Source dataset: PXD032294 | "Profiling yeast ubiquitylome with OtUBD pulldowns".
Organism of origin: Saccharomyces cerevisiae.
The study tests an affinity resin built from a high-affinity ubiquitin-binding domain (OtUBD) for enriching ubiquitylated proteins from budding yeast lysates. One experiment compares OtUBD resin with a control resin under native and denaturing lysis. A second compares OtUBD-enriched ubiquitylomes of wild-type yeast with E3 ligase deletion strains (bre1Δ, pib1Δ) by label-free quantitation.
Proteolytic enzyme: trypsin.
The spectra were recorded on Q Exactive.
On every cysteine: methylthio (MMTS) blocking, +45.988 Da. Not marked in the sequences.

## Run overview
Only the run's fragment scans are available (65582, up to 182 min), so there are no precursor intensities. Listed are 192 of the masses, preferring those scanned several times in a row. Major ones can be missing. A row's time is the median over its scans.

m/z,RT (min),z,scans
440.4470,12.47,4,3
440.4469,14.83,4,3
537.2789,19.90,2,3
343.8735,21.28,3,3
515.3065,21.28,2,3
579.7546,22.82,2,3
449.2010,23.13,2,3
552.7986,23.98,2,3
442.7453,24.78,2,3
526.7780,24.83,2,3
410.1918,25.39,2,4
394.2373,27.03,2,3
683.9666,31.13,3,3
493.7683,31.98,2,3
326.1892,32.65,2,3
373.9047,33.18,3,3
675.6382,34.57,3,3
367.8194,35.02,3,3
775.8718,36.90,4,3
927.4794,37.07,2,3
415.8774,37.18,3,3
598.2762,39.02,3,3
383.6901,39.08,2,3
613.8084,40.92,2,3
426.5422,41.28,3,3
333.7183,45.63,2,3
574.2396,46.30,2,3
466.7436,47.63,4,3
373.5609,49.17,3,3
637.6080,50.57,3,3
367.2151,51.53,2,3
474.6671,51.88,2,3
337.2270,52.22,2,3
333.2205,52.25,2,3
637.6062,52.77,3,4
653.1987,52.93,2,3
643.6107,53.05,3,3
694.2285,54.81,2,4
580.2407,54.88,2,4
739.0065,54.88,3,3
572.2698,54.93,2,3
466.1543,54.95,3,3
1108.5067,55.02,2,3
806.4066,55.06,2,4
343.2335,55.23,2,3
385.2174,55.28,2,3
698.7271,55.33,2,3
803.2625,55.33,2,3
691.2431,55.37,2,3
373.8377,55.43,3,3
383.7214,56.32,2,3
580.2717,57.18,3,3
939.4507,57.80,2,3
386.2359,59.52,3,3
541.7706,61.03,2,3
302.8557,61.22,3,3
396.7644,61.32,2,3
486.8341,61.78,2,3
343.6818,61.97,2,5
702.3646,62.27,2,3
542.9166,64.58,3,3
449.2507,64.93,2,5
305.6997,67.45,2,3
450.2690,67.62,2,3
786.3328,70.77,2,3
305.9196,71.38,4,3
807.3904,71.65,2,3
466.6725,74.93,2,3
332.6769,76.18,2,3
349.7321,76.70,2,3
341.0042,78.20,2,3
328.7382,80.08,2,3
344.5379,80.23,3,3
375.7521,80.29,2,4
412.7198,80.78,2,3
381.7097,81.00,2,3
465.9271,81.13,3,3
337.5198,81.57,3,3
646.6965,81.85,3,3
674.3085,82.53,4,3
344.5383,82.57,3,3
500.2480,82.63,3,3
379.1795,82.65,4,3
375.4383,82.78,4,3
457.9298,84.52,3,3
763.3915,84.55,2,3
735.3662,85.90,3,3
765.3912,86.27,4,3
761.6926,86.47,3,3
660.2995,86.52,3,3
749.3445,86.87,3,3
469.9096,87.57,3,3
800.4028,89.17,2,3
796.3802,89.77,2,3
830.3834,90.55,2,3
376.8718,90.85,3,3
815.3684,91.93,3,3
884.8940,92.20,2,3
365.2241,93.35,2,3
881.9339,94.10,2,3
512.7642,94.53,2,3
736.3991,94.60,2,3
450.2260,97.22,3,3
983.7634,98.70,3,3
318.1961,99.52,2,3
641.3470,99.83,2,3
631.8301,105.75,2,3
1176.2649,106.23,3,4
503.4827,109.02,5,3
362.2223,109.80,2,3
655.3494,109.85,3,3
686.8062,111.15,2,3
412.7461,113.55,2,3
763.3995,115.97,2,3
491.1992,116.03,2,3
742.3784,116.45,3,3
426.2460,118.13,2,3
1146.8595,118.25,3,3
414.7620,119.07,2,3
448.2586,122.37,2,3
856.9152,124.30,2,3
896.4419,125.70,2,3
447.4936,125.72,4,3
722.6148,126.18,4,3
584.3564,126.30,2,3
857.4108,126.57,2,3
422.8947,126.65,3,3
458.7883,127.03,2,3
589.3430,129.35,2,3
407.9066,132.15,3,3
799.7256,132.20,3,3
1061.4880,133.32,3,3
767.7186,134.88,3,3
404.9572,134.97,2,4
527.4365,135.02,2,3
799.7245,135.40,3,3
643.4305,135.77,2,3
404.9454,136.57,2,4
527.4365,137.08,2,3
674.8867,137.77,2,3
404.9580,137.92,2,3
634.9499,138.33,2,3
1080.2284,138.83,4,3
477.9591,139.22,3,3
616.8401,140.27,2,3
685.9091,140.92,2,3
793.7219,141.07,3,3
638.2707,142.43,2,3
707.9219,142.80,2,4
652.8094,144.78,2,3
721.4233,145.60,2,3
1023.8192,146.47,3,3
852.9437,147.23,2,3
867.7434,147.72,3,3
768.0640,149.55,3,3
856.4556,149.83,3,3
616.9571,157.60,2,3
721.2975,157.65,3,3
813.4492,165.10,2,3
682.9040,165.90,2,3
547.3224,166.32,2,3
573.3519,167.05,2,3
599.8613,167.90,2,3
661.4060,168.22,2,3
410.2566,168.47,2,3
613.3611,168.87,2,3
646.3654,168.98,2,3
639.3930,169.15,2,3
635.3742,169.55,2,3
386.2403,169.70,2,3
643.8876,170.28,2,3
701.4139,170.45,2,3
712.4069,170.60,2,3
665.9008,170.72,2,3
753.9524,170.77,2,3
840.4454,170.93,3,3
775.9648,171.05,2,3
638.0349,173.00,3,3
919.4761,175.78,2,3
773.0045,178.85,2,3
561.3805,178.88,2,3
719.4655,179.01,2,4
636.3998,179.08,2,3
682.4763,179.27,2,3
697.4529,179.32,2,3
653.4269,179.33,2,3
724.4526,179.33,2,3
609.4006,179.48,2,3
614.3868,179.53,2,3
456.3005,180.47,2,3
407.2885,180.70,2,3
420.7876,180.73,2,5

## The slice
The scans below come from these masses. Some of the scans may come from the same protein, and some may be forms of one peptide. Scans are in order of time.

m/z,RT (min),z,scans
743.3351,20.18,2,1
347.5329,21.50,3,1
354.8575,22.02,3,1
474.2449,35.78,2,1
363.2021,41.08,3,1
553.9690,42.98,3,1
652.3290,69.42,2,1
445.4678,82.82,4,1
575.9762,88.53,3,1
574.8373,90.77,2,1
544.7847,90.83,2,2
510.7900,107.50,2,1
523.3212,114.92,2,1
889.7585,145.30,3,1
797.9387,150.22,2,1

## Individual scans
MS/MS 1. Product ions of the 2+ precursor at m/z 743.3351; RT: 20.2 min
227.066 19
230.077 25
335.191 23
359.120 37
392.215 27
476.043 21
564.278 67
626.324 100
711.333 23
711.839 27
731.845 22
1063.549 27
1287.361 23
Suggested sequence: (ac)-SDNPEM(ox)KPHGTSK - very likely
Protein: Phosphatidate cytidylyltransferase (CDS1, P38221)
Peak assignments: y3 at 335.191 | y4 at 392.215 | y6 at 626.324 | y10(2+) at 564.278 | b3 at 359.120 | y10-64 at 1063.549 | b2-18 at 227.066 | precursor-64(2+) at 711.333 | internal-DN at 230.077 | precursor-64(2+) M+1 at 711.839

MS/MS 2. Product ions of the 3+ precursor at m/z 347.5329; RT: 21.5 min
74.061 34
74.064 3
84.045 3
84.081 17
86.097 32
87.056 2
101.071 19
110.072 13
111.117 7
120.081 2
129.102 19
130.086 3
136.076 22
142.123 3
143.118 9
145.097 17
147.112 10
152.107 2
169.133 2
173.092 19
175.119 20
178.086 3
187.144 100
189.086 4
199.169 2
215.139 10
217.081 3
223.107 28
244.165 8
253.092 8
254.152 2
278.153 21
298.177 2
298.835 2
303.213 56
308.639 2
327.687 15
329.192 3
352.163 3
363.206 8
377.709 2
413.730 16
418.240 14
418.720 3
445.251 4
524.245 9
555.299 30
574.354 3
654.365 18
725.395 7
Suggested sequence: unknown

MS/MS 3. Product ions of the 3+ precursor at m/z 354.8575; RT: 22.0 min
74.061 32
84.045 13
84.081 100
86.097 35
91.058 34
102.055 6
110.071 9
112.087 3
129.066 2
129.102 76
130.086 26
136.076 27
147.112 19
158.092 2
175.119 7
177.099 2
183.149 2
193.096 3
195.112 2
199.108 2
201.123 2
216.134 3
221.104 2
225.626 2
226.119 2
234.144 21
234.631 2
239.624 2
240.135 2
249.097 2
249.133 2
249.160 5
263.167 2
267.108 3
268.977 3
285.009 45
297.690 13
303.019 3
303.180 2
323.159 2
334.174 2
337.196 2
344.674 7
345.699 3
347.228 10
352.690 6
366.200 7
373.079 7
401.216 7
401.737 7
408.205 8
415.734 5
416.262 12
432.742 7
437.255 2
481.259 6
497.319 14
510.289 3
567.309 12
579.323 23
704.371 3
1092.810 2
Suggested sequence: TKEHGYLSK - near certain
Protein: Uncharacterized protein YGR130C (YGR130C, P53278)
Peak assignments: y1 at 147.112 | y1(2+) at 74.061 | y2 at 234.144 | y3 at 347.228 | y4 at 510.289 | y5 at 567.309 | y6 at 704.371 | y6(2+) at 352.690 | y8(2+) at 481.259 | y1-18 at 129.102 | y1-17 at 130.086 | y2-18 at 216.134 | y7-18(2+) at 408.205 | b4-18(2+) at 239.624 | internal-GYL at 334.174 | E-18 immonium at 84.045 | K-17 immonium at 84.081 | L/I immonium at 86.097 | E immonium at 102.055 | H immonium at 110.071 | Y immonium at 136.076

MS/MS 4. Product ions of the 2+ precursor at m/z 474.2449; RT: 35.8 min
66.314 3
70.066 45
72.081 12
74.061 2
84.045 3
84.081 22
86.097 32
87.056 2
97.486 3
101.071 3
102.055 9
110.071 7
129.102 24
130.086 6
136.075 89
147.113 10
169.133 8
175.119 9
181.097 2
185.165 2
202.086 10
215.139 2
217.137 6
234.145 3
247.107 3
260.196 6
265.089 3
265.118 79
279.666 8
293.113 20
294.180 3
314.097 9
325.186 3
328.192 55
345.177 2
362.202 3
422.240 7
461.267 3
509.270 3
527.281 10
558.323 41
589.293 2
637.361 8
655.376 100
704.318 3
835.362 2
Suggested sequence: YEPPVQSK - near certain
Protein: 26S proteasome regulatory subunit 4 homolog (RPT2, P40327)
Peak assignments: y1 at 147.113 | y2 at 234.145 | y3 at 362.202 | y4 at 461.267 | y5 at 558.323 | y5(2+) at 279.666 | y6 at 655.376 | y6(2+) at 328.192 | b2 at 293.113 | y1-18 at 129.102 | y1-17 at 130.086 | y3-17 at 345.177 | y6-18 at 637.361 | a2 at 265.118 | internal-PPV at 294.180 | internal-PVQ at 325.186 | internal-PPVQ at 422.240 | internal-PPVQS at 509.270 | P immonium at 70.066 | V immonium at 72.081 | E-18 immonium at 84.045 | K-17 immonium at 84.081 | Q immonium at 101.071 | E immonium at 102.055 | Y immonium at 136.075

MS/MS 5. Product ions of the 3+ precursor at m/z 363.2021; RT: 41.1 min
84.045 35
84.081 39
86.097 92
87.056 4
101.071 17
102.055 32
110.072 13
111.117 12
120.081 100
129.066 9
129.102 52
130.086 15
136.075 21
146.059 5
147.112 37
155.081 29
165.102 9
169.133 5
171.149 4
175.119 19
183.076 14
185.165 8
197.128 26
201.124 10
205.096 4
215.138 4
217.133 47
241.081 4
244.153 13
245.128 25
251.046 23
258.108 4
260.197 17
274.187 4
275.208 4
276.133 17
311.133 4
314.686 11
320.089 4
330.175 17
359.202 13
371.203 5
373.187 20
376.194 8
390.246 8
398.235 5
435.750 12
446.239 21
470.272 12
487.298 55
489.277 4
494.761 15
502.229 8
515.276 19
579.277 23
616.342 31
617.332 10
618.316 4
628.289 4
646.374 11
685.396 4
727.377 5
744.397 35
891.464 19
Suggested sequence: VPFQEPSRK - near certain
Protein: Uncharacterized protein YGR130C (YGR130C, P53278)
Peak assignments: y1 at 147.112 | y3 at 390.246 | y4 at 487.298 | y4(2+) at 244.153 | y5 at 616.342 | y6 at 744.397 | y7 at 891.464 | y7(2+) at 446.239 | y8(2+) at 494.761 | y8(3+) at 330.175 | b2 at 197.128 | y1-18 at 129.102 | y1-17 at 130.086 | y4-17 at 470.272 | y6-17 at 727.377 | a2 at 169.133 | internal-PFQ at 373.187 | internal-PFQE at 502.229 | E-18 immonium at 84.045 | K-17 immonium at 84.081 | Q immonium at 101.071 | E immonium at 102.055 | F immonium at 120.081

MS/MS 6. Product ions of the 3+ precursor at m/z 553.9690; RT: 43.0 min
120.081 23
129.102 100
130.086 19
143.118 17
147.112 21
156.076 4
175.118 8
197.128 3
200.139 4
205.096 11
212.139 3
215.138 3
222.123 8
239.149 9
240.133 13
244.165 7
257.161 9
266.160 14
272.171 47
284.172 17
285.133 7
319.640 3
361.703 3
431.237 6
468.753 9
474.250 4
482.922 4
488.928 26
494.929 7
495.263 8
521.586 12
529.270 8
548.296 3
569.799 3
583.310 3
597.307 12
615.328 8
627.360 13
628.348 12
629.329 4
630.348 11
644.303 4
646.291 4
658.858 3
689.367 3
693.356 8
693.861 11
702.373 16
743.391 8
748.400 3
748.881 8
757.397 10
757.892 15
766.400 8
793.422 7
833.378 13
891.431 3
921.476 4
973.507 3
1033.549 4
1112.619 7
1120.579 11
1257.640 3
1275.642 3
Suggested sequence: KQKAMITDPMDLLR - toss-up
Protein: Chromatin assembly factor 1 subunit A (RLF2, Q12495), if the peptide is right
Peak assignments: y1 at 175.118 | y11 at 1275.642 | y12(2+) at 702.373 | y13(2+) at 766.400 | b2 at 257.161 | b13(2+) at 743.391 | y11-18 at 1257.640 | y12-17(2+) at 693.861 | y13-18(2+) at 757.397 | y13-17(2+) at 757.892 | b2-18 at 239.149 | b2-17 at 240.133 | b2-18(2+) at 120.081 | precursor-17(3+) at 548.296

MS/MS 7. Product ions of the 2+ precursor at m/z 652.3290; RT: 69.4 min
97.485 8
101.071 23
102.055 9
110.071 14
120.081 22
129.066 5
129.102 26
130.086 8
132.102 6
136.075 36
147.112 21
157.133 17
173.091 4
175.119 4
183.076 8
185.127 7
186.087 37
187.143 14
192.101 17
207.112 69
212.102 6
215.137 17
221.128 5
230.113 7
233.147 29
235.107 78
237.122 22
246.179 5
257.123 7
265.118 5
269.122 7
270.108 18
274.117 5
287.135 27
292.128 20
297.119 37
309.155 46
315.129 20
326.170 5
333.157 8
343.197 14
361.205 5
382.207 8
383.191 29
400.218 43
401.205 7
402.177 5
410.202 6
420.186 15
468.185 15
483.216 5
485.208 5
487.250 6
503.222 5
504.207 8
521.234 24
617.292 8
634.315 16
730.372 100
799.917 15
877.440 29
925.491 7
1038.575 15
Suggested sequence: unassigned

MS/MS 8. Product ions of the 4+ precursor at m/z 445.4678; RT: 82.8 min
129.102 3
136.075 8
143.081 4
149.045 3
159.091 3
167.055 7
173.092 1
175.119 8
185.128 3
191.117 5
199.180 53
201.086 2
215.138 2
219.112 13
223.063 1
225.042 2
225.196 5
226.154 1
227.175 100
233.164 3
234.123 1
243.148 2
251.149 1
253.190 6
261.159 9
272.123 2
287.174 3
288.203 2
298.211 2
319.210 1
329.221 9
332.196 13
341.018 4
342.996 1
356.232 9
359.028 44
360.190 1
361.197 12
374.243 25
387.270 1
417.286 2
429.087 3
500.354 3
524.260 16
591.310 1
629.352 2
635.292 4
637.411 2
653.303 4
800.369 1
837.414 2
Suggested sequence: AAEIHKEAEFEYWR - very likely
Protein: ULP1-interacting protein 3 (UIP3, P39547)
Peak assignments: y1 at 175.119 | y2 at 361.197 | y3 at 524.260 | y4 at 653.303 | y5 at 800.369 | b2 at 143.081 | b3 at 272.123 | y4-18 at 635.292 | Y immonium at 136.075 | W immonium at 159.091

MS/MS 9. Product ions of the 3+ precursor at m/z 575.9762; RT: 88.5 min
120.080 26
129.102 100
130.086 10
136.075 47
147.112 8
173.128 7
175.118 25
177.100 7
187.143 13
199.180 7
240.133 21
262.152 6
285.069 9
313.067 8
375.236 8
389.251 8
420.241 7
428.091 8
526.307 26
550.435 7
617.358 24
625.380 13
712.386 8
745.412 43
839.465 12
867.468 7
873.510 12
Suggested sequence: (pyro)-QKNADEALKQEILSR - near certain
Protein: Uncharacterized protein YGR130C (YGR130C, P53278)
Peak assignments: y1 at 175.118 | y2 at 262.152 | y3 at 375.236 | y5 at 617.358 | y6 at 745.412 | y7 at 873.510 | b2 at 240.133

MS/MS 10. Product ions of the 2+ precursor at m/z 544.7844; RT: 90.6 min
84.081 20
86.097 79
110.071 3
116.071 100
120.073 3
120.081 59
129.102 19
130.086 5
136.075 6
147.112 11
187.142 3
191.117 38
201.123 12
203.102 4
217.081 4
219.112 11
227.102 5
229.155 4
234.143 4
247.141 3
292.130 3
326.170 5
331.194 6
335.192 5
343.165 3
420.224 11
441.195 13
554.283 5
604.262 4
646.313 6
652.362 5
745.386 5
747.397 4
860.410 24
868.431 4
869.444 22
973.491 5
Suggested sequence: KQYPEVDLP - near certain
Protein: ULP1-interacting protein 3 (UIP3, P39547)
Peak assignments: y1 at 116.071 | y2 at 229.155 | b3 at 420.224 | b5 at 646.313 | b6 at 745.386 | b7 at 860.410 | b8 at 973.491 | y3-18 at 326.170 | y5-18 at 554.283 | internal-PE at 227.102 | internal-QY at 292.130 | internal-PEVD at 441.195 | K-17 immonium at 84.081 | L/I immonium at 86.097 | Y immonium at 136.075

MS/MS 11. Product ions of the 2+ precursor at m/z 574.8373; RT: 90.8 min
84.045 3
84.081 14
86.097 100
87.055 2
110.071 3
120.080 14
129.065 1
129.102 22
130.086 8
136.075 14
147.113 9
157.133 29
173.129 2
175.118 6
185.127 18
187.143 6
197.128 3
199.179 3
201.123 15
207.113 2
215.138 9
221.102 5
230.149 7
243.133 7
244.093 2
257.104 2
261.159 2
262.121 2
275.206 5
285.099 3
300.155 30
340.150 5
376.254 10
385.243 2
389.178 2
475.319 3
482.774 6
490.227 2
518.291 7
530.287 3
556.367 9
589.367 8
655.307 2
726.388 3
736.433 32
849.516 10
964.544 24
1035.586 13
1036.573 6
Suggested sequence: LADIFNVTKK - near certain
Protein: Phosphatidate cytidylyltransferase (CDS1, P38221)
Peak assignments: y1 at 147.113 | y2 at 275.206 | y3 at 376.254 | y4 at 475.319 | y5 at 589.367 | y6 at 736.433 | y7 at 849.516 | y8 at 964.544 | y8(2+) at 482.774 | y9 at 1035.586 | y9(2+) at 518.291 | b2 at 185.127 | b3 at 300.155 | y1-18 at 129.102 | y1-17 at 130.086 | a2 at 157.133 | internal-VT-28 at 173.129 | internal-VT at 201.123 | internal-TK at 230.149 | internal-IF at 261.159 | internal-DIFN at 490.227 | K-17 immonium at 84.081 | L/I immonium at 86.097 | N immonium at 87.055 | F immonium at 120.080

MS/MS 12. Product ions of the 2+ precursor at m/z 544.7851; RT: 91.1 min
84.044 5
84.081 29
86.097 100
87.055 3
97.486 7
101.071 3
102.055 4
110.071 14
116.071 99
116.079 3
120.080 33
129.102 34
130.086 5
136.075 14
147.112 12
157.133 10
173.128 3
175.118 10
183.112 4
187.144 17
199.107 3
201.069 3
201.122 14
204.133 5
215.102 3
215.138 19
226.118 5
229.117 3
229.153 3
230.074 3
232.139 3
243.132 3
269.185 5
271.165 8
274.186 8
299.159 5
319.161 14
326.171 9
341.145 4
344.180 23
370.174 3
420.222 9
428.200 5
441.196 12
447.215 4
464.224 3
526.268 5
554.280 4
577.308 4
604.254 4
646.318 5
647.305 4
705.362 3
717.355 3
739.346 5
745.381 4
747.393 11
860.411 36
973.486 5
The same precursor as scan 10. Recurring here: that scan's b3, b5, b6, b7, b8, y1 and y2.
Suggested sequence: KQYPEVDLP - near certain
Protein: ULP1-interacting protein 3 (UIP3, P39547)
Peak assignments: y1 at 116.071 | y2 at 229.153 | y3 at 344.180 | b3 at 420.222 | b5 at 646.318 | b6 at 745.381 | b7 at 860.411 | b8 at 973.486 | y3-18 at 326.171 | y5-18 at 554.280 | internal-EV-28 at 201.122 | internal-VD at 215.102 | internal-EV at 229.117 | internal-PEVD at 441.196 | E-18 immonium at 84.044 | K-17 immonium at 84.081 | L/I immonium at 86.097 | Q immonium at 101.071 | E immonium at 102.055 | Y immonium at 136.075

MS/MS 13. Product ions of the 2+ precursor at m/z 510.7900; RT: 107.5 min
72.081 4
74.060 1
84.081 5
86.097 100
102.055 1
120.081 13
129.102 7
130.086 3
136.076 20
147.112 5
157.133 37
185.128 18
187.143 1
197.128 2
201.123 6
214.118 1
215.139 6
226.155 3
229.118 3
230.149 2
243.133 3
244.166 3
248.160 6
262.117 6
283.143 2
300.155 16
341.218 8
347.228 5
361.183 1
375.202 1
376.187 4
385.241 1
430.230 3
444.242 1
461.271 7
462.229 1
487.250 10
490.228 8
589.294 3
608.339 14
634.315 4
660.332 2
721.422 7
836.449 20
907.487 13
Relative to scan 11, this peptide measures about 128.09 Da lighter. Shared peaks include that scan's b2, b3 and y1. Moved by the same mass: that scan's y3 to 248.160 (y2 here), y4 to 347.228 (y3 here), y5 to 461.271 (y4 here), y6 to 608.339 (y5 here), y7 to 721.422 (y6 here).
Suggested sequence: LADIFNVTK - near certain
Protein: Phosphatidate cytidylyltransferase (CDS1, P38221)
Peak assignments: y1 at 147.112 | y2 at 248.160 | y3 at 347.228 | y4 at 461.271 | y5 at 608.339 | y6 at 721.422 | y7 at 836.449 | y8 at 907.487 | b2 at 185.128 | b3 at 300.155 | y1-18 at 129.102 | y1-17 at 130.086 | y2-18 at 230.149 | y4-17 at 444.242 | a2 at 157.133 | internal-VT at 201.123 | internal-NV at 214.118 | internal-DI at 229.118 | internal-FN at 262.117 | internal-IFN at 375.202 | internal-DIF at 376.187 | internal-DIFN at 490.228 | V immonium at 72.081 | T immonium at 74.060 | K-17 immonium at 84.081 | L/I immonium at 86.097 | F immonium at 120.081

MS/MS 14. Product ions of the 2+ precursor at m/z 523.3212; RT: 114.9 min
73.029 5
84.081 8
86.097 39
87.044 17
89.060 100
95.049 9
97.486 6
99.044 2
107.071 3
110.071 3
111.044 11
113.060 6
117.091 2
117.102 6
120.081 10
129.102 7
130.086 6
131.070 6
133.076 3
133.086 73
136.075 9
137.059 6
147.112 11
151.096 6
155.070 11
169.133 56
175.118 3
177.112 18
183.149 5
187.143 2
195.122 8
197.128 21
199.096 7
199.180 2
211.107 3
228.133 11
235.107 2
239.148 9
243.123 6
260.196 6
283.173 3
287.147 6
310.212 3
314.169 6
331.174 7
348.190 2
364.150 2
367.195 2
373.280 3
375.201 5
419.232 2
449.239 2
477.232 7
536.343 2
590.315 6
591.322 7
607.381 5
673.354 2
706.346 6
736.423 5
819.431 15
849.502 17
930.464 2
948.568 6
Suggested sequence: PVLEAYLIK - very likely
Protein: ULP1-interacting protein 3 (UIP3, P39547)
Peak assignments: y1 at 147.112 | y2 at 260.196 | y3 at 373.280 | y4 at 536.343 | y5 at 607.381 | y6 at 736.423 | y7 at 849.502 | y8 at 948.568 | b2 at 197.128 | b3 at 310.212 | b6 at 673.354 | y1-18 at 129.102 | y1-17 at 130.086 | a2 at 169.133 | internal-LEA at 314.169 | internal-AYL at 348.190 | internal-EAY at 364.150 | internal-LEAY at 477.232 | K-17 immonium at 84.081 | L/I immonium at 86.097 | Y immonium at 136.075

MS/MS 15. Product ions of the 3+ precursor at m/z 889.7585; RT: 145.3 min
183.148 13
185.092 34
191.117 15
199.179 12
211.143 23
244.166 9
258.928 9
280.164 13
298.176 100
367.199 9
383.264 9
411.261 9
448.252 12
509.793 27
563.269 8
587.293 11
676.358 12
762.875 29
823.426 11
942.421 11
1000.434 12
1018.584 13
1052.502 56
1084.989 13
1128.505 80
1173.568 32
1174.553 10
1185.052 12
Suggested sequence: SPLISGIDDEDFDEDVREAQFIR with an M+1 precursor - very likely
Protein: Multisubstrate pseudouridine synthase 7 (PUS7, Q08647)
Peak assignments: y8 at 1018.584 | y8(2+) at 509.793 | y12(2+) at 762.875 | y15(2+) at 942.421 | y18(2+) at 1084.989 | y19(2+) at 1128.505 | y20(2+) at 1185.052 | b2 at 185.092 | b3 at 298.176 | b4 at 411.261 | b3-18 at 280.164 | a4 at 383.264 | internal-PL-28 at 183.148 | internal-PL at 211.143

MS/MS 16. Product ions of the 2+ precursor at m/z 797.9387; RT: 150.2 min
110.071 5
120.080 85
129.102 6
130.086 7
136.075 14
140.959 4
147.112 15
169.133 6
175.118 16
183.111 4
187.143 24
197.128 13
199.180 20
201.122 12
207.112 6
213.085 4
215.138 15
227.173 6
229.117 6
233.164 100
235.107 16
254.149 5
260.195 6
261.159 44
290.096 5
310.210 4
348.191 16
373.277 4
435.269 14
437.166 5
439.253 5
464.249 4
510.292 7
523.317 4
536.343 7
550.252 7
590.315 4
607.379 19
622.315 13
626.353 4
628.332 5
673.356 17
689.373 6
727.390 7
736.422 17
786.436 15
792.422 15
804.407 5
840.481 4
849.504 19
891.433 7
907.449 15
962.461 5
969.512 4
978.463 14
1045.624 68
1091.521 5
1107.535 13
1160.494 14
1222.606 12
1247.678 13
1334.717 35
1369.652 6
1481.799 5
Relative to scan 14, the neutral mass is about 549.24 Da heavier. Shared peaks include scan 14's y1, y2, y3, y4, y5, y6 and y7. Shifted by that mass: that scan's b6 to 1222.606 (b11 here).
Suggested sequence: IFSSDPVLEAYLIK - near certain
Protein: ULP1-interacting protein 3 (UIP3, P39547)
Peak assignments: y1 at 147.112 | y2 at 260.195 | y3 at 373.277 | y4 at 536.343 | y5 at 607.379 | y6 at 736.422 | y7 at 849.504 | y9 at 1045.624 | y9(2+) at 523.317 | y11 at 1247.678 | y12 at 1334.717 | y13 at 1481.799 | b2 at 261.159 | b3 at 348.191 | b5 at 550.252 | b11 at 1222.606 | y1-18 at 129.102 | y1-17 at 130.086 | a2 at 233.164 | internal-PV-28 at 169.133 | internal-PV at 197.128 | internal-LI-28 at 199.180 | internal-FS-28 at 207.112 | internal-DP at 213.085 | internal-LI at 227.173 | internal-FS at 235.107 | internal-SSD at 290.096 | internal-PVL at 310.210 | internal-FSSD at 437.166 | internal-PVLE at 439.253 | internal-PVLEA at 510.292 | internal-PVLEAY at 673.356 | F immonium at 120.080 | Y immonium at 136.075

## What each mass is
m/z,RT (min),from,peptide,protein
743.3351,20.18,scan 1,(ac)-SDNPEM(ox)KPHGTSK,CDS1
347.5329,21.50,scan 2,unknown,-
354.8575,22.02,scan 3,TKEHGYLSK,YGR130C
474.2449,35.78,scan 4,YEPPVQSK,RPT2
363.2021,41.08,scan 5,VPFQEPSRK,YGR130C
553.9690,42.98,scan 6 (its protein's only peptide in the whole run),KQKAMITDPMDLLR (uncertain),"RLF2, if the peptide is right (rests on one peptide)"
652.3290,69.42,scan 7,unknown,-
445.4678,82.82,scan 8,AAEIHKEAEFEYWR,UIP3
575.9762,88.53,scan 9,(pyro)-QKNADEALKQEILSR,YGR130C
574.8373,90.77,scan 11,LADIFNVTKK,CDS1
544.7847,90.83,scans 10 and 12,KQYPEVDLP,UIP3
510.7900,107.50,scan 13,LADIFNVTK,CDS1
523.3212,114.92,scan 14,PVLEAYLIK,UIP3
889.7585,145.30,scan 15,SPLISGIDDEDFDEDVREAQFIR with an M+1 precursor,PUS7
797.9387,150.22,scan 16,IFSSDPVLEAYLIK,UIP3

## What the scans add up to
- Scans 1, 11 and 13: 3 peptides of Phosphatidate cytidylyltransferase (CDS1, P38221). These scans cover residues 2-14 and 442-451 of its 457 residues.
- Scans 3, 5 and 9: 3 peptides of Uncharacterized protein YGR130C (YGR130C, P53278). These scans cover residues 362-370, 411-419 and 756-770 of its 816 residues.
- Scans 8, 10, 12, 14 and 16: 4 peptides of ULP1-interacting protein 3 (UIP3, P39547). These scans cover residues 199-235 of its 235 residues.